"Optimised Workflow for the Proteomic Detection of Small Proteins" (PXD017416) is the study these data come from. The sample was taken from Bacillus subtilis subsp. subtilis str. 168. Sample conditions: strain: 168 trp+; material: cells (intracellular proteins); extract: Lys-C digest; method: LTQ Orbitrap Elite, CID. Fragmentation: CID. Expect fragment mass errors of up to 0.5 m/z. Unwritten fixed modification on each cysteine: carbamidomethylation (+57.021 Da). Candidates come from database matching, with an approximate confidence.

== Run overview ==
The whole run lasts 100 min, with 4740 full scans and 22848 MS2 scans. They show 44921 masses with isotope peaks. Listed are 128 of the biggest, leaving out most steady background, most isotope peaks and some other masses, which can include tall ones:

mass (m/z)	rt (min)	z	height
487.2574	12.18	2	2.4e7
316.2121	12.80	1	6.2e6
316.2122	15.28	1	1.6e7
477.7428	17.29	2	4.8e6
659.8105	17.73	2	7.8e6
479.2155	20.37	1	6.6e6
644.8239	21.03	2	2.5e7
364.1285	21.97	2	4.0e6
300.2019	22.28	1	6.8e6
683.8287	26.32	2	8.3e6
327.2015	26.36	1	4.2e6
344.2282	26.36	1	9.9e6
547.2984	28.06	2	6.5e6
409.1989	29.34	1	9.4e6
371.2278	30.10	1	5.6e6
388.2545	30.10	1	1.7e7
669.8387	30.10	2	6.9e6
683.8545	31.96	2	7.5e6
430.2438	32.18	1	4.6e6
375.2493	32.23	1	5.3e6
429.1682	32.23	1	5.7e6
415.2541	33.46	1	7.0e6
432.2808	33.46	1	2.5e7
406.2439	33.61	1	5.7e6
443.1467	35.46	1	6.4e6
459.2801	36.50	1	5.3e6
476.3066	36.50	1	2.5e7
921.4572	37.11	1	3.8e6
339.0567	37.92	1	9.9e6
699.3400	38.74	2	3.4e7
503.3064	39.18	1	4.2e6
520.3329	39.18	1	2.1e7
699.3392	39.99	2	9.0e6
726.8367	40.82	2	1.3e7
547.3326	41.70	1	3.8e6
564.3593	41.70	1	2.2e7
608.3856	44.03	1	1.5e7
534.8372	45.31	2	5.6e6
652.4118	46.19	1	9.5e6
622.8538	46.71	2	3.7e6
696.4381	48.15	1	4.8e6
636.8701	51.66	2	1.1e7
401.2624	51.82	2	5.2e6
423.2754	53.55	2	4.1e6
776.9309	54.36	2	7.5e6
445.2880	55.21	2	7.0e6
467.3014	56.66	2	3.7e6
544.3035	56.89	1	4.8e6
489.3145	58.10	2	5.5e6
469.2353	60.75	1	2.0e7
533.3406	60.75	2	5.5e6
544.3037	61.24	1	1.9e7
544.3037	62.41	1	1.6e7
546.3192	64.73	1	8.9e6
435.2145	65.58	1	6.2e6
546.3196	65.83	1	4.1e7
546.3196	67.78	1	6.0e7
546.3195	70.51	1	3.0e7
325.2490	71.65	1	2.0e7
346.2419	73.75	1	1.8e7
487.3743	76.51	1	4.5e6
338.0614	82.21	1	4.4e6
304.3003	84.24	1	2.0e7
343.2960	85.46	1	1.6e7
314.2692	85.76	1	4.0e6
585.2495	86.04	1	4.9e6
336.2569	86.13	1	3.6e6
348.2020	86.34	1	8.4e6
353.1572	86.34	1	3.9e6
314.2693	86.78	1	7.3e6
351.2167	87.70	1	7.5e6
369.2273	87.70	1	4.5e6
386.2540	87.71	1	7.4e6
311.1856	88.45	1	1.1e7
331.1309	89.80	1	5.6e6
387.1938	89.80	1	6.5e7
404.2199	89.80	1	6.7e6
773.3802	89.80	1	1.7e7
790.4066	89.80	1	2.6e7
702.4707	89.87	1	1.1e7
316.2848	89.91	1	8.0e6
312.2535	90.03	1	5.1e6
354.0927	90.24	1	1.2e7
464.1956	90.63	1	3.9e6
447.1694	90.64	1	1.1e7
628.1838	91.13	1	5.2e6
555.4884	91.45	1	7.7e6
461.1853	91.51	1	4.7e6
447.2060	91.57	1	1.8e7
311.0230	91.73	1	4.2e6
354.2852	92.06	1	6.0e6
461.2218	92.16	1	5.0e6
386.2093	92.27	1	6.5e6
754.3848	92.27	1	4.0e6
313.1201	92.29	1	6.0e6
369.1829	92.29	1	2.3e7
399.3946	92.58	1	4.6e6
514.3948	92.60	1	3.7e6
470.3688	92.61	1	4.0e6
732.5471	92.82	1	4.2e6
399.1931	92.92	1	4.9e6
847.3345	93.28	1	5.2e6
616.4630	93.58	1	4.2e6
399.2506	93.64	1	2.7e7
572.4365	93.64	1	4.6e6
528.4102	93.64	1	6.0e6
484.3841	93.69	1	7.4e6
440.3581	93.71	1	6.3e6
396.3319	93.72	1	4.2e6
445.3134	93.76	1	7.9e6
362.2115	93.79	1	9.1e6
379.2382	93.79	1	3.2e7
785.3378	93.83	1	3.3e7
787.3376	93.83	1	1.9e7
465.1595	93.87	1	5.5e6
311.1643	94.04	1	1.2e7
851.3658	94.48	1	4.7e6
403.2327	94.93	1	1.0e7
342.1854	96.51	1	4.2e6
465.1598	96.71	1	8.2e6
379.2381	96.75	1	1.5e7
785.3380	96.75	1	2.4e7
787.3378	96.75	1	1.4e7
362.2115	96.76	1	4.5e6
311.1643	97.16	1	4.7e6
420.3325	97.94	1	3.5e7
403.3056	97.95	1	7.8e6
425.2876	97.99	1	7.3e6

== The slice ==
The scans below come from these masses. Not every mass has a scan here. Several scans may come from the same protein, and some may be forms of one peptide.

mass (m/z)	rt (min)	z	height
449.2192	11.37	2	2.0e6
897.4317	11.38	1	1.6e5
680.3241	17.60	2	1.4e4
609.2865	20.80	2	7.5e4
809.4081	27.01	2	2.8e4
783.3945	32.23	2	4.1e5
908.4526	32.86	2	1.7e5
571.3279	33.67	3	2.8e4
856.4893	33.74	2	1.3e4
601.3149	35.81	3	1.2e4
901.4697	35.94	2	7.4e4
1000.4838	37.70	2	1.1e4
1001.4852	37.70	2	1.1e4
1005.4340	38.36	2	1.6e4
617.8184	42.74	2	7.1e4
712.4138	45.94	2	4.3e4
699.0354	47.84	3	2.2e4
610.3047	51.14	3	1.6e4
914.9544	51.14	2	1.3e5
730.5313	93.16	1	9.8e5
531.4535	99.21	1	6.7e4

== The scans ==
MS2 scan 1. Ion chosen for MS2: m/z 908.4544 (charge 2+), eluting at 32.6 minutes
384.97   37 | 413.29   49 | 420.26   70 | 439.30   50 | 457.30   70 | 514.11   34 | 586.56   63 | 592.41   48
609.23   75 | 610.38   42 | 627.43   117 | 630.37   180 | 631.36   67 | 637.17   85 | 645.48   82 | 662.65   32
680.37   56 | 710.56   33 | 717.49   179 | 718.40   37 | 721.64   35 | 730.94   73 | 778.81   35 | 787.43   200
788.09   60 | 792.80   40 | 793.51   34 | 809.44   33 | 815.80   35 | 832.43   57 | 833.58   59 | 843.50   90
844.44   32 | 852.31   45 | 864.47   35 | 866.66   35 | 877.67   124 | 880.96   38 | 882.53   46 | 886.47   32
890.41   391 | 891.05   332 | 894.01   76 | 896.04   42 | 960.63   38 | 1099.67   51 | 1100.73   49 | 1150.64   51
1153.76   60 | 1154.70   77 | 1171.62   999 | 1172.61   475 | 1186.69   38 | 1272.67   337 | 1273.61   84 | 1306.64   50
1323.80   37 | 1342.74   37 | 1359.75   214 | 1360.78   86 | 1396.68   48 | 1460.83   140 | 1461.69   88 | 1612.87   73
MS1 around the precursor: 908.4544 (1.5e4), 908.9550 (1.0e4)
Best match: LEITSTPNQDSPLSEGK - high, 99%
Identified fragments: 1171.62 [y11]; 1172.61 [y11 13C]; 1272.67 [y12]; 1359.75 [y13]; 787.43 [y15 2+]; 630.37 [y6]; 717.49 [y7]; 1460.83 [y14]; 627.43 [b6-H2O]; 1461.69 [y14 13C]; 1360.78 [y13 13C]; 637.17 [y12 2+]; 1273.61 [y12 13C]; 645.48 [b6]; 1154.70 [y11-NH3]; 730.94 [y14 2+]; 1612.87 [b15]; 420.26 [y4]; 457.30 [b4]; 631.36 [y6 13C]; 586.56 [y11 2+]; 1153.76 [y11-H2O]; 832.43 [y8]; 680.37 [y13 2+]; 1099.67 [b10]; 439.30 [b4-H2O]; 1396.68 [b13]; 960.63 [y9]; 1186.69 [b11]; 718.40 [y7 13C]; 1342.74 [y13-NH3]

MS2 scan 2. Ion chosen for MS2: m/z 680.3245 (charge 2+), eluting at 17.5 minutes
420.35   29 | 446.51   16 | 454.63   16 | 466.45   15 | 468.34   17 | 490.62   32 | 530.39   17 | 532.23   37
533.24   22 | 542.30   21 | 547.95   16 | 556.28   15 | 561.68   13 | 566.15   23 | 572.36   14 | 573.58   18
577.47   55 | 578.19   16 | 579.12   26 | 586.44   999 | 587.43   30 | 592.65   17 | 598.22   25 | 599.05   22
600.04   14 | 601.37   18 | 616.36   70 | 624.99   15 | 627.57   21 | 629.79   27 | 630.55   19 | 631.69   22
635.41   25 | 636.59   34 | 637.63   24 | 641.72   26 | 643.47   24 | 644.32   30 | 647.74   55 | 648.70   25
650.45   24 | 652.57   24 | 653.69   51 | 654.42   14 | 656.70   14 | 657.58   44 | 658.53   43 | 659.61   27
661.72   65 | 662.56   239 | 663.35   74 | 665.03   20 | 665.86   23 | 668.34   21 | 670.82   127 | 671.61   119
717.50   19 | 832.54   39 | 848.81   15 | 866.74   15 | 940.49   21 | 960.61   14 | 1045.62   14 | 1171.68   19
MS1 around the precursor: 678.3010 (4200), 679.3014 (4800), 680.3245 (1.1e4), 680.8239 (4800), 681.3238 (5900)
Against scan 1, the neutral mass is about 456.26 Da lighter. Shared peaks include that scan's y4, y8 and y11 2+. Shifted by that mass: scan 1's b13 to 940.49 (b9 here).
Best match: STPNQDSPLSEGK - high, 99%
Identified fragments: 586.44 [y11 2+]; 670.82 [parent-H2O 2+]; 832.54 [y8]; 420.35 [y4]; 940.49 [b9]

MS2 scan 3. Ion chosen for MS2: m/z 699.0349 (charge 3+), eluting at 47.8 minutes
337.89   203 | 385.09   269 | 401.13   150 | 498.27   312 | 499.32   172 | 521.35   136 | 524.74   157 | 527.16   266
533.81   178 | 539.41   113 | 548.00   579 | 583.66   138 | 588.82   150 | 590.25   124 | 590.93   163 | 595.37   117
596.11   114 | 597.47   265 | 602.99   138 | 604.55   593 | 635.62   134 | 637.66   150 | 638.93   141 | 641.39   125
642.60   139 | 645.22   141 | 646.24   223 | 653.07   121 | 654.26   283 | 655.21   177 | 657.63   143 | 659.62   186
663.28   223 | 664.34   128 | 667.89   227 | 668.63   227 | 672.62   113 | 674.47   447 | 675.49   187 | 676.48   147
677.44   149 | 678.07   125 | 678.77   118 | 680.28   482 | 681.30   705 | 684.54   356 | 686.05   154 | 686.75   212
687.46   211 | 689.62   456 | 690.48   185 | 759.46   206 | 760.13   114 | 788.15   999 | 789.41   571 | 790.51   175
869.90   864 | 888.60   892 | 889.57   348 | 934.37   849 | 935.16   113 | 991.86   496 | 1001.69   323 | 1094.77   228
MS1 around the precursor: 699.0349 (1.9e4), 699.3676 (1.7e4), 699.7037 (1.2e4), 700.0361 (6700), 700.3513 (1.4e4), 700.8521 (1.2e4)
Best match: IDEYGFNRVIVDPVM[Oxidation]IAK - high, 99%
Identified fragments: 788.15 [y14 2+]; 888.60 [y8]; 869.90 [y15 2+]; 934.37 [y16 2+]; 604.55 [b10 2+]; 548.00 [b9 2+]; 789.41 [y7]; 991.86 [y17 2+]; 674.47 [y6]; 889.57 [y8 13C]; 1001.69 [y9]; 498.27 [b8 2+]; 654.26 [b11 2+]; 759.46 [y13 2+]; 337.89 [y6 2+]; 675.49 [y6 13C]; 790.51 [y7 13C]; 686.05 [y12 2+]; 521.35 [b4]; 760.13 [b13 2+]

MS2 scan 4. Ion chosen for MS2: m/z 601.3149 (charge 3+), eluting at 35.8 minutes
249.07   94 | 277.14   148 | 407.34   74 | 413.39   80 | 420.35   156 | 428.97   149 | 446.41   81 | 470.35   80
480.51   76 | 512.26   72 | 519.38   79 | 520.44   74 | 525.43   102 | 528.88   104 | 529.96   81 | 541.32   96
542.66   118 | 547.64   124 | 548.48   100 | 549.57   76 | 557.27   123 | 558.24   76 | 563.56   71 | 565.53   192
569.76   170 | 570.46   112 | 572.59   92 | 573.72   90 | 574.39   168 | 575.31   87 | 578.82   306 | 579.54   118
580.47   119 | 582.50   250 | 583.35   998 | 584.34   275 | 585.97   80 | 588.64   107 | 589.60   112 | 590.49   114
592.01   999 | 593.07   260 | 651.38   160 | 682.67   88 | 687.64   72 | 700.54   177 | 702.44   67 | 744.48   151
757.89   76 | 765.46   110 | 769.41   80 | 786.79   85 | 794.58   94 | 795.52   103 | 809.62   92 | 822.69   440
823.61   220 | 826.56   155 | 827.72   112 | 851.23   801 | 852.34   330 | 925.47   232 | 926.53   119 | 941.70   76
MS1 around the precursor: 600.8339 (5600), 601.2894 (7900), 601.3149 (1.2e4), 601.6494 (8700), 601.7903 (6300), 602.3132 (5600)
Best match: ALTIAGSDSGGGAGIQADIK - fairly high, 90%
Identified fragments: 574.39 [y5]; 744.48 [y7]; 557.27 [y5-NH3]; 809.62 [y18 2+]; 446.41 [y4]; 470.35 [b5]; 687.64 [y6]; 702.44 [y16 2+]

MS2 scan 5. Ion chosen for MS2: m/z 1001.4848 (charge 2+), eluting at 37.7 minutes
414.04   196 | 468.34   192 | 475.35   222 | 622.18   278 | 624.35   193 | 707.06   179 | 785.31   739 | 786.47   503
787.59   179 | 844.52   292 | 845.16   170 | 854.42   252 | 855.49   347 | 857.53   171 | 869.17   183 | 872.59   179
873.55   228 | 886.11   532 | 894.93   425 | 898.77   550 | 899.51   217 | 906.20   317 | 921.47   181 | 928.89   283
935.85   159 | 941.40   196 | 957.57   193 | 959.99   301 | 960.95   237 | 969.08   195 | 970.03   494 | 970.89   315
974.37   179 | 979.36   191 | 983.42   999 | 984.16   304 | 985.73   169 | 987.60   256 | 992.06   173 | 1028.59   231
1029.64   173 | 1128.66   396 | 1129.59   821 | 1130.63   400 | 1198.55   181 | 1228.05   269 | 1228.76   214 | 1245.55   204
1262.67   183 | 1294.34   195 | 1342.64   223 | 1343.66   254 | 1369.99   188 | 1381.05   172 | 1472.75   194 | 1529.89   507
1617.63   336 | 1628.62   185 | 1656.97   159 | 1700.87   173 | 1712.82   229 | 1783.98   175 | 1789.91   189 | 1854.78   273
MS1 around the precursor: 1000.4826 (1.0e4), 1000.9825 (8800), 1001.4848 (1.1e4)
Best match: IVTASGEDVTELYM[Oxidation]EGAAK isolated at M+2 - fairly high, 90%
Identified fragments: 785.31 [y7]; 898.77 [y8]; 1128.66 [y10]; 622.18 [y6]; 854.42 [b9-H2O]; 1342.64 [y12]; 475.35 [y5]; 872.59 [b9]

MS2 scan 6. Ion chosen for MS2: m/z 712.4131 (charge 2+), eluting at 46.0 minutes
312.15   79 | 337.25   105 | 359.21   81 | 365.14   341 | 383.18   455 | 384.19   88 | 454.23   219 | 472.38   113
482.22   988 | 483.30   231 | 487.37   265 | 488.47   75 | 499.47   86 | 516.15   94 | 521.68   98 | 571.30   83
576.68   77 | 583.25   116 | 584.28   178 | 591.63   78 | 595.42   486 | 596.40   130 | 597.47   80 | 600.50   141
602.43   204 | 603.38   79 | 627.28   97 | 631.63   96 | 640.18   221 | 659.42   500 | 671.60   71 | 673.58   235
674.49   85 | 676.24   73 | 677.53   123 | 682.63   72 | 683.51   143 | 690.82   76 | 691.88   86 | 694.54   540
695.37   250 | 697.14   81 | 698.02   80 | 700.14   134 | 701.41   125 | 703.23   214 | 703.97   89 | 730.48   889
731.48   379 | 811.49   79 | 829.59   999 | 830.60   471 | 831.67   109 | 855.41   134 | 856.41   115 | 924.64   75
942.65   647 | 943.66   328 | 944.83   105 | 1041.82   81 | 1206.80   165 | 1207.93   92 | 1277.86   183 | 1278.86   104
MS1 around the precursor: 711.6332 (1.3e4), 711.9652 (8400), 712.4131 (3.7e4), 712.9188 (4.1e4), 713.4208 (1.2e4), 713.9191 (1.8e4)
Best match: [Gln->pyro-Glu]-QISAVIVGADRIAK - fairly high, 90%
Identified fragments: 829.59 [y8]; 482.22 [b5]; 730.48 [y7]; 942.65 [y9]; 694.54 [b7]; 595.42 [b6]; 830.60 [y8 13C]; 383.18 [b4]; 731.48 [y7 13C]; 943.66 [y9 13C]; 487.37 [y4]; 695.37 [b7 13C]; 673.58 [y6]; 483.30 [b5 13C]; 602.43 [y5]; 1277.86 [b13]; 1206.80 [b12]; 600.50 [y12 2+]; 596.40 [b6 13C]; 677.53 [b7-NH3]; 1278.86 [b13 13C]; 521.68 [y10 2+]; 1207.93 [b12 13C]; 384.19 [b4 13C]; 674.49 [y6 13C]; 1041.82 [y10]; 603.38 [y5 13C]; 312.15 [b3]; 811.49 [y8-H2O]; 591.63 [y12-H2O 2+]; 488.47 [y4 13C]; 924.64 [y9-H2O]

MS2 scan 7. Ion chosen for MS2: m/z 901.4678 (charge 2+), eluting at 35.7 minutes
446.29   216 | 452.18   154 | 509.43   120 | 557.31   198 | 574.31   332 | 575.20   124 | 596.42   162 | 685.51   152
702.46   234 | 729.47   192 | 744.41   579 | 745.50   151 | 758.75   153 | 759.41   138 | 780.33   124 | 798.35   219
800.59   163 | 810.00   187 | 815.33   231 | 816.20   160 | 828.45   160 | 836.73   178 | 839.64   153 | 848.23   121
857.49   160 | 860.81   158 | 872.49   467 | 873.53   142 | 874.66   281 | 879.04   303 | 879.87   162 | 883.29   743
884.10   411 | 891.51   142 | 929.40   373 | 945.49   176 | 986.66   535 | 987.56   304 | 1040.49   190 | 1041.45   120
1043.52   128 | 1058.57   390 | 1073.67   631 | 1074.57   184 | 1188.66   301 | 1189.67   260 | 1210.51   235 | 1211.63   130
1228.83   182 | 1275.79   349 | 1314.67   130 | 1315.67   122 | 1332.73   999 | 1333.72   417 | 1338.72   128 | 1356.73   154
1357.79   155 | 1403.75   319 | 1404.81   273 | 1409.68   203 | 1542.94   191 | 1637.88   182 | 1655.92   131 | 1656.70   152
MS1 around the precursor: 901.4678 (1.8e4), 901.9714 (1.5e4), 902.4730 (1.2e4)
The same neutral mass as scan 4, at another charge and at about the same time. Shared peaks include scan 4's y4, y5, y7 and y16 2+.
Best match: ALTIAGSDSGGGAGIQADIK - high, 99%
Identified fragments: 1332.73 [y15]; 1073.67 [y12]; 744.41 [y7]; 986.66 [y11]; 872.49 [y9]; 1333.72 [y15 13C]; 1058.57 [b13]; 929.40 [y10]; 1275.79 [y14]; 574.31 [y5]; 1403.75 [y16]; 1188.66 [y13]; 1404.81 [y16 13C]; 1189.67 [y13 13C]; 702.46 [y16 2+]; 815.33 [y8]; 798.35 [b9-H2O or y8-NH3]; 446.29 [y4]; 1409.68 [b17-H2O]; 557.31 [y5-NH3]; 729.47 [b8]; 1542.94 [b18]; 1040.49 [b13-H2O]; 1074.57 [y12 13C]; 1228.83 [b15]; 1637.88 [b19-H2O]; 596.42 [b7-H2O]; 1357.79 [b16 13C]; 452.18 [b5-H2O]; 1356.73 [b16]; 745.50 [y7 13C]; 1655.92 [b19]; 1314.67 [y15-H2O]; 1338.72 [b16-H2O]; 575.20 [y5 13C]; 1315.67 [y15-H2O 13C]; 509.43 [b6-H2O]; 1041.45 [b13-H2O 13C]

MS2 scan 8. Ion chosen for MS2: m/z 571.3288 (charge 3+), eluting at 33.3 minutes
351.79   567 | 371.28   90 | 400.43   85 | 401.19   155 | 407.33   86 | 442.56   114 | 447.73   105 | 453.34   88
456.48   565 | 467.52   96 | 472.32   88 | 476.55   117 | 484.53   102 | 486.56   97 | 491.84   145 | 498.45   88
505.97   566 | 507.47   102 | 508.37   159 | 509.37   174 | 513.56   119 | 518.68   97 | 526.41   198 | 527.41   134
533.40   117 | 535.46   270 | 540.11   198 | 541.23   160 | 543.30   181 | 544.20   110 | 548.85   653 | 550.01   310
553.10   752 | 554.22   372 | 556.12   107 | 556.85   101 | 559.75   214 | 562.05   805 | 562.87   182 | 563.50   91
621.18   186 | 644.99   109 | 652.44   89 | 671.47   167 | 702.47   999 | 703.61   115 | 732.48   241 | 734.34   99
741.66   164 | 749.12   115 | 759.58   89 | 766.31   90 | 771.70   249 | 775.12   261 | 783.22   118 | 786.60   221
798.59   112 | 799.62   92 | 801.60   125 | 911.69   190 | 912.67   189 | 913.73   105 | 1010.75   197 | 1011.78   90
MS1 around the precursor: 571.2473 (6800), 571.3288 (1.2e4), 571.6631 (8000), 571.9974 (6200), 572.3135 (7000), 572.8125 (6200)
Best match: VADSVRAIVVPGSQSVK - high, 99%
Identified fragments: 702.47 [y7]; 351.79 [y7 2+]; 505.97 [b10 2+]; 456.48 [b9 2+]; 771.70 [y15 2+]; 1010.75 [b10]; 911.69 [b9]; 621.18 [y12 2+]; 801.60 [y8]; 703.61 [y7 13C]; 507.47 [y10 2+]; 734.34 [b15 2+]; 1011.78 [b10 13C]; 472.32 [b5]

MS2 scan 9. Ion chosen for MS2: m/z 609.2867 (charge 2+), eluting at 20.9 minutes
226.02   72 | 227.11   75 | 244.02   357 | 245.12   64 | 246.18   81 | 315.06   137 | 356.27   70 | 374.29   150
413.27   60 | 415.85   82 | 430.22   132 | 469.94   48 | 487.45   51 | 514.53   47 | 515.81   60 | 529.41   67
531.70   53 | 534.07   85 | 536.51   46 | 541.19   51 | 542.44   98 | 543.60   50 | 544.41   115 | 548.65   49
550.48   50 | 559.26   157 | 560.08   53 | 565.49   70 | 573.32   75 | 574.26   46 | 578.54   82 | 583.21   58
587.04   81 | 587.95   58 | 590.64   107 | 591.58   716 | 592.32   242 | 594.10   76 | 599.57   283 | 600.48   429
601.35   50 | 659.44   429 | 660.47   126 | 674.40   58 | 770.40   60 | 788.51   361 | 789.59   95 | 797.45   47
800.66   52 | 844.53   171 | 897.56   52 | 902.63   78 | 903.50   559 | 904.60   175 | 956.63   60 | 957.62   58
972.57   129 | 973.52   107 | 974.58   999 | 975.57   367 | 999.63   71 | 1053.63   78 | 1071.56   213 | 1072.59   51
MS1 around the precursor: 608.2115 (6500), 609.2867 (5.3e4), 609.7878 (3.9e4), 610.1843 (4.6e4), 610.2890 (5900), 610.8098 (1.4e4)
Best match: DQADEN[Deamidated]GIQVK - high, 99%
Identified fragments: 974.58 [y9]; 903.50 [y8]; 659.44 [y6]; 600.48 [parent-H2O 2+]; 975.57 [y9 13C]; 788.51 [y7]; 244.02 [b2]; 1071.56 [b10]; 904.60 [y8 13C]; 844.53 [b8]; 559.26 [b5]; 374.29 [y3]; 315.06 [b3]; 430.22 [b4]; 972.57 [b9]; 660.47 [y6 13C]; 544.41 [y5]; 789.59 [y7 13C]; 246.18 [y2]; 1053.63 [b10-H2O]; 227.11 [b2-NH3]; 356.27 [y3-H2O]; 413.27 [b4-NH3]; 956.63 [y9-H2O]; 770.40 [y7-H2O]; 674.40 [b6]; 560.08 [b5 13C]; 541.19 [b5-H2O]; 1072.59 [b10 13C]; 487.45 [y4]

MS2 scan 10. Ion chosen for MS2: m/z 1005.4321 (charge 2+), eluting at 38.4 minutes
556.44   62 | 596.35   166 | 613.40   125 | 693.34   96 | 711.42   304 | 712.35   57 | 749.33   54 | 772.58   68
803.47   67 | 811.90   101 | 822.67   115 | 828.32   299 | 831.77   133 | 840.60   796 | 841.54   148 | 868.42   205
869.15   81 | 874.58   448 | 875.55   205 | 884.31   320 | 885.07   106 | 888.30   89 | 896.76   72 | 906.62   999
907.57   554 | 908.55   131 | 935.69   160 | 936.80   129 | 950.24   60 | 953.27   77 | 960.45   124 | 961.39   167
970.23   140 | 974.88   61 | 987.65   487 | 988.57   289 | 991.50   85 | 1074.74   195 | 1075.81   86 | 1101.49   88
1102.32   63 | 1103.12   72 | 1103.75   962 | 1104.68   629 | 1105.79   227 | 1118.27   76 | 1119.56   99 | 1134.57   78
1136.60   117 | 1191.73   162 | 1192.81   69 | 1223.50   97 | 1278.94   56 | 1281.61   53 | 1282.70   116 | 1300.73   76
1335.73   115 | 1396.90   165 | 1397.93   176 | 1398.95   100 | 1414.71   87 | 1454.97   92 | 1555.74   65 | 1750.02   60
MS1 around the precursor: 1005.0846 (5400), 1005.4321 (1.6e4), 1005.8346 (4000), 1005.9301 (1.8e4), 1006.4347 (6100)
Best match: ENSPSCGSGFIYN[Deamidated]GTFSGK - high, 99%
Identified fragments: 840.60 [y16 2+]; 987.65 [y9]; 874.58 [y8]; 884.31 [y17 2+]; 711.42 [y7]; 988.57 [y9 13C]; 875.55 [y8 13C]; 596.35 [y6]; 1191.73 [y11]; 1136.60 [b11]; 1282.70 [b12-NH3]; 1335.73 [y13]; 1119.56 [b11-NH3]; 1414.71 [b13]; 1134.57 [y10]; 1192.81 [y11 13C]; 1555.74 [b15-NH3]; 1750.02 [y17-NH3]; 712.35 [y7 13C]; 1278.94 [y12]; 1281.61 [b12-H2O]

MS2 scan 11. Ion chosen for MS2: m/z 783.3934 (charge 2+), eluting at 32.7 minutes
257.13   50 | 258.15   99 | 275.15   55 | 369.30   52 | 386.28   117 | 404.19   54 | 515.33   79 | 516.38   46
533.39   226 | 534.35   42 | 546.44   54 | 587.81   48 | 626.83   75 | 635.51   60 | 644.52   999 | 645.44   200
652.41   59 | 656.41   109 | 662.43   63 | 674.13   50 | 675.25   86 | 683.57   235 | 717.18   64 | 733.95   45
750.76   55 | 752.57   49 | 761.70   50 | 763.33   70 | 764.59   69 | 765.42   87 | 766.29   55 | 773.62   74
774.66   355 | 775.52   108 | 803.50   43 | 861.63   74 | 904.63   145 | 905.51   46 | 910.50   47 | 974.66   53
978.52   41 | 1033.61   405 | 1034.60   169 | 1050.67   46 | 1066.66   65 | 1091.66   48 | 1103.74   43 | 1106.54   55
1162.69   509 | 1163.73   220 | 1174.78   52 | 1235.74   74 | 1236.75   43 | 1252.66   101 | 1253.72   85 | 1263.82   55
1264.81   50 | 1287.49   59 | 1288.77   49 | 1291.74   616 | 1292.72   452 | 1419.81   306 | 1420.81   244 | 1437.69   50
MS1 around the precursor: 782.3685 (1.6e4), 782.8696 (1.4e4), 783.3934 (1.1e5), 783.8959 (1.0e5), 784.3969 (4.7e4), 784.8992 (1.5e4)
Best match: SLIGERFTEEEQK - high, 99%
Identified fragments: 1291.74 [b11]; 1162.69 [b10]; 1292.72 [b11 13C]; 1033.61 [b9]; 774.66 [parent-H2O 2+]; 1419.81 [b12]; 1420.81 [b12 13C]; 683.57 [y11 2+]; 533.39 [y4]; 1163.73 [b10 13C]; 1034.60 [b9 13C]; 904.63 [b8]; 386.28 [y3-H2O]; 656.41 [b6]; 1252.66 [y10]; 1253.72 [y10 13C]; 515.33 [y4-H2O]; 1235.74 [y10-NH3]; 1066.66 [y8]; 662.43 [y5]; 1263.82 [a11]; 275.15 [y2]; 404.19 [y3]; 910.50 [y7]; 905.51 [b8 13C]; 803.50 [b7]; 1236.75 [y10-NH3 13C]; 534.35 [y4 13C]

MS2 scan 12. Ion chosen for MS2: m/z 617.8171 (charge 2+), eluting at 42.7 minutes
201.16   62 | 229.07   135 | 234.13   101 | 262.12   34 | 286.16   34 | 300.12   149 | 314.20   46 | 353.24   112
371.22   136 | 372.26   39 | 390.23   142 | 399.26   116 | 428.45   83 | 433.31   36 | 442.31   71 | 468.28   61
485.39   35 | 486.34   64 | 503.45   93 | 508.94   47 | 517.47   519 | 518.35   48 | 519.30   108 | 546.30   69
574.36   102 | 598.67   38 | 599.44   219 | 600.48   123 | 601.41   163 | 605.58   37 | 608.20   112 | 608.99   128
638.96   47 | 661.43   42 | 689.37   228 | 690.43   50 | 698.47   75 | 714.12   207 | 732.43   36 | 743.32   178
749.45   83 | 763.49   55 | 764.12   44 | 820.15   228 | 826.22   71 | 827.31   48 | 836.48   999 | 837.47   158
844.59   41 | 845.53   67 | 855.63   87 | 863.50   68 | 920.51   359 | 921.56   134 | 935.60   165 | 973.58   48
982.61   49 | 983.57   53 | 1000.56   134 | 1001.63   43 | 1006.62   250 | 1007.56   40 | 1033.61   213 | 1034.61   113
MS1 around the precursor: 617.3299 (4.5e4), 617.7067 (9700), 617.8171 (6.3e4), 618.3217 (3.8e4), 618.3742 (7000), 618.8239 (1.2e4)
Best match: IDAVFDALQDK - high, 99%
Identified fragments: 836.48 [y7]; 1006.62 [y9]; 689.37 [y6]; 935.60 [y8]; 837.47 [y7 13C]; 300.12 [b3]; 390.23 [y3]; 371.22 [a4]; 229.07 [b2]; 608.99 [parent-H2O 2+]; 399.26 [b4]; 574.36 [y5]; 503.45 [y4]; 546.30 [b5]; 845.53 [b8]; 486.34 [y4-NH3]; 201.16 [a2]; 468.28 [y8 2+]; 690.43 [y6 13C]; 973.58 [b9]; 661.43 [b6]; 1007.56 [y9 13C]; 732.43 [b7]; 485.39 [y4-H2O]; 262.12 [y2]

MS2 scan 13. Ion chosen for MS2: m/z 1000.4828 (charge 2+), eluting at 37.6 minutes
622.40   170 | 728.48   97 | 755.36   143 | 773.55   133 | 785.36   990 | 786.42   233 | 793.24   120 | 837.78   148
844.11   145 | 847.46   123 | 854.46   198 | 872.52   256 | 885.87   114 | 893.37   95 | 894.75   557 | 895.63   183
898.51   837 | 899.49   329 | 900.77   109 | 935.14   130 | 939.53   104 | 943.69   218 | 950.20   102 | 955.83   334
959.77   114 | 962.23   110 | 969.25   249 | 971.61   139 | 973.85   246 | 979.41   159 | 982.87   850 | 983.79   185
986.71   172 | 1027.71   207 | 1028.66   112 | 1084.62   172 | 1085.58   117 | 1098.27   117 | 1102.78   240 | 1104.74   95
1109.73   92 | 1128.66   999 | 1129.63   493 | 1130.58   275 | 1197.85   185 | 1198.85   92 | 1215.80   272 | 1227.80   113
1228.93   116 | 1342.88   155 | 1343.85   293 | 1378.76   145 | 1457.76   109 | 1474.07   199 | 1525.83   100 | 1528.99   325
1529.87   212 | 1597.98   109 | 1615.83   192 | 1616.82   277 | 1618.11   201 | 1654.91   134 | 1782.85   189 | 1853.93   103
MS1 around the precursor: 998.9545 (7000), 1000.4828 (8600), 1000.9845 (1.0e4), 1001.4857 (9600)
Best match: IVTASGEDVTELYM[Oxidation]EGAAK - high, 99%
Identified fragments: 1128.66 [y10]; 785.36 [y7]; 898.51 [y8]; 894.75 [y17 2+]; 1129.63 [y10 13C]; 899.49 [y8 13C]; 1528.99 [y14]; 1215.80 [b12]; 872.52 [b9]; 1102.78 [b11]; 786.42 [y7 13C]; 1529.87 [y14 13C]; 1027.71 [y9]; 854.46 [b9-H2O]; 1615.83 [y15]; 1782.85 [b17]; 1197.85 [b12-H2O]; 1084.62 [b11-H2O]; 622.40 [y6]; 1342.88 [y12]; 1378.76 [b13]; 844.11 [y16 2+]; 755.36 [b8-H2O]; 1654.91 [b15]; 773.55 [b8]; 1085.58 [b11-H2O 13C]; 1227.80 [y11]; 1028.66 [y9 13C]; 1853.93 [b18]; 1525.83 [b14]; 1198.85 [b12-H2O 13C]

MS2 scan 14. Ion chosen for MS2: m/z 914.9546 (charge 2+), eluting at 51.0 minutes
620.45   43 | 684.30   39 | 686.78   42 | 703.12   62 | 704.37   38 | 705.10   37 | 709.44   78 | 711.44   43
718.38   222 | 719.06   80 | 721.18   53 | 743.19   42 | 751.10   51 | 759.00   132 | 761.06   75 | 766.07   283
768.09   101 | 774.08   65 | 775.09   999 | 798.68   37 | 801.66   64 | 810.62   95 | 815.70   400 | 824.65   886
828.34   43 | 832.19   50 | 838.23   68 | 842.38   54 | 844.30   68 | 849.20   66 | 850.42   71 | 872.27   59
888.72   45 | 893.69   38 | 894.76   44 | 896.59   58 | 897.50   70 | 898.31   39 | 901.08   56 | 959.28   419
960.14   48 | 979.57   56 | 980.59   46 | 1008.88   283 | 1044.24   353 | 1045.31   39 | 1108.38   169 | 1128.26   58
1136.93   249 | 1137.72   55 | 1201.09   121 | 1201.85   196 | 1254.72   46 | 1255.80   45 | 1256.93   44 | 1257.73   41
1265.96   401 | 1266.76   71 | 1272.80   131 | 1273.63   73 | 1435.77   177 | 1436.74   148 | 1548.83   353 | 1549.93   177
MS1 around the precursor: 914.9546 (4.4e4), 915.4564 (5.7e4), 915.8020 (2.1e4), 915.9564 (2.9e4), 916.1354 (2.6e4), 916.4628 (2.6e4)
Best match: TYETLIEGEHVYLVY - fairly high, 90%
Identified fragments: 775.09 [b13 2+]; 824.65 [b14 2+]; 1548.83 [b13]; 766.07 [b13-H2O 2+]; 718.38 [y12 2+ or b12 2+]; 1549.93 [b13 13C]; 1435.77 [y12 or b12]; 1272.80 [b11]; 1273.63 [b11 13C]; 850.42 [b7]; 979.57 [y8]; 1254.72 [b11-H2O]; 1255.80 [b11-H2O 13C]

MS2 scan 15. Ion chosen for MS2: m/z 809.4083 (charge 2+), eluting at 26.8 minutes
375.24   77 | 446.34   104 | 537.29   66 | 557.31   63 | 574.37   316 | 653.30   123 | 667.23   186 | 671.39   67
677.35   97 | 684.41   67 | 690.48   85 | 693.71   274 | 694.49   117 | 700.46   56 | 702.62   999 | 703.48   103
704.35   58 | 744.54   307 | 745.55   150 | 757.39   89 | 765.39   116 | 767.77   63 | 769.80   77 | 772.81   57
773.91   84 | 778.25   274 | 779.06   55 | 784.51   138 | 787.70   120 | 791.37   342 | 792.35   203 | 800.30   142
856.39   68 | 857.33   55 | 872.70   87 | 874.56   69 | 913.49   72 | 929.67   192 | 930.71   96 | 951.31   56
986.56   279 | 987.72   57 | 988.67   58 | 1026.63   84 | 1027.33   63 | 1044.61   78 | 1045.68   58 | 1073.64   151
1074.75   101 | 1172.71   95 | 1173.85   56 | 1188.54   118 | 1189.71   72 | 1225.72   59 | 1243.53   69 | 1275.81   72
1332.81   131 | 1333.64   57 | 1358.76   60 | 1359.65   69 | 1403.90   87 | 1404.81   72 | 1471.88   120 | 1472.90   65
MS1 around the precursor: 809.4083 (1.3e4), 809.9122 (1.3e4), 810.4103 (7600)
Compared with scan 7, this peptide measures about 184.12 Da lighter. Recurring here: scan 7's y10, y11, y12, y13, y14, y15, y16 and y16 2+. Moved by the same mass: scan 7's b13 to 874.56 (b11 here), b15 to 1044.61 (b13 here), b16 to 1172.71 (b14 here), b18 to 1358.76 (b16 here), b19 to 1471.88 (b17 here).
Best match: TIAGSDSGGGAGIQADIK - high, 99%
Identified fragments: 702.62 [y16 2+]; 574.37 [y5]; 744.54 [y7]; 986.56 [y11]; 929.67 [y10]; 667.23 [y15 2+]; 1073.64 [y12]; 745.55 [y7 13C]; 800.30 [parent-H2O 2+]; 1332.81 [y15]; 1471.88 [b17]; 1188.54 [y13]; 446.34 [y4]; 1074.75 [y12 13C]; 930.71 [y10 13C]; 1172.71 [b14]; 1403.90 [y16]; 872.70 [y9]; 1026.63 [b13-H2O]; 1044.61 [b13]; 375.24 [y3]; 1189.71 [y13 13C]; 1404.81 [y16 13C]; 1275.81 [y14]; 913.49 [b12-H2O]; 1243.53 [b15]; 874.56 [b11]; 856.39 [b11-H2O]; 671.39 [b8-H2O]; 537.29 [y12 2+]; 1472.90 [b17 13C]; 557.31 [y5-NH3]; 1358.76 [b16]; 1225.72 [b15-H2O]; 1045.68 [b13 13C]; 987.72 [y11 13C]; 1333.64 [y15 13C]; 1173.85 [b14 13C]

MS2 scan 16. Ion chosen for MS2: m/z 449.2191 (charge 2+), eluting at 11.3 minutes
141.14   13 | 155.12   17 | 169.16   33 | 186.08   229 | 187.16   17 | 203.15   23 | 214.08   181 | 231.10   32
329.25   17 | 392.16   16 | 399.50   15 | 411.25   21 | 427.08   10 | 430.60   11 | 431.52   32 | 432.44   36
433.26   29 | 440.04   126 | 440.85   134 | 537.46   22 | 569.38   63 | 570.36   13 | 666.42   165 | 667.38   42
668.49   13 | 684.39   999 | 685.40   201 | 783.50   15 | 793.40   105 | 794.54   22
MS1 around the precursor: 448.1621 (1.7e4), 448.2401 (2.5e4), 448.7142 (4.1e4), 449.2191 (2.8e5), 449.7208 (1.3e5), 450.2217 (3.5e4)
Best match: NVDGTTYK - high, 99%
Identified fragments: 684.39 [y6]; 186.08 [a2]; 685.40 [y6 13C]; 214.08 [b2]; 666.42 [y6-H2O]; 440.04 [parent-H2O 2+]; 569.38 [y5]; 411.25 [y3]; 329.25 [b3]

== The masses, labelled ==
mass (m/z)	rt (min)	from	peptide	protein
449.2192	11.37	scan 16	NVDGTTYK	ykzF
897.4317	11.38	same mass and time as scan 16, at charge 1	NVDGTTYK	ykzF
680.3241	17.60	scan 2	STPNQDSPLSEGK	sodA
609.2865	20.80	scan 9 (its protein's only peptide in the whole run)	DQADEN[Deamidated]GIQVK	rsfS (rests on one peptide)
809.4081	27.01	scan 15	TIAGSDSGGGAGIQADIK	thiD
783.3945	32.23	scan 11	SLIGERFTEEEQK	ykzF
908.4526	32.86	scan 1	LEITSTPNQDSPLSEGK	sodA
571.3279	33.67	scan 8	VADSVRAIVVPGSQSVK	leuC
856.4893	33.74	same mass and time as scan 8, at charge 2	VADSVRAIVVPGSQSVK	leuC
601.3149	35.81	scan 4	ALTIAGSDSGGGAGIQADIK	thiD
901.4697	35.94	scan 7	ALTIAGSDSGGGAGIQADIK	thiD
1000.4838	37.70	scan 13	IVTASGEDVTELYM[Oxidation]EGAAK	ybbK
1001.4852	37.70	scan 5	IVTASGEDVTELYM[Oxidation]EGAAK isolated at M+2	ybbK
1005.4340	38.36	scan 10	ENSPSCGSGFIYN[Deamidated]GTFSGK	ybbK
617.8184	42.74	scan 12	IDAVFDALQDK	alsS
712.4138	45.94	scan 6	[Gln->pyro-Glu]-QISAVIVGADRIAK	mtnA
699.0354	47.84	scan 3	IDEYGFNRVIVDPVM[Oxidation]IAK	thiD
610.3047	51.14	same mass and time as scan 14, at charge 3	TYETLIEGEHVYLVY	nasE
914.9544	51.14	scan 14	TYETLIEGEHVYLVY	nasE
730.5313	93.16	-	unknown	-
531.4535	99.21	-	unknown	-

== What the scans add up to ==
- Scans 1 and 2: 2 peptides of Superoxide dismutase [Mn] (sodA, P54375). These scans cover residues 141-157 of its 202 residues.
- Scans 3, 4, 7 and 15: 3 peptides of Hydroxymethylpyrimidine/phosphomethylpyrimidine kinase (thiD, O31620). These scans cover residues 6-25 and 94-111 of its 271 residues.
- Scans 5, 10 and 13: 2 peptides of Uncharacterized protein YbbK (ybbK, Q45584). These scans cover residues 69-87 and 104-122 of its 151 residues.
- Scans 11 and 16: 2 peptides of Uncharacterized protein YkzF (ykzF, O31697). These scans cover residues 4-16 and 45-52 of its 65 residues.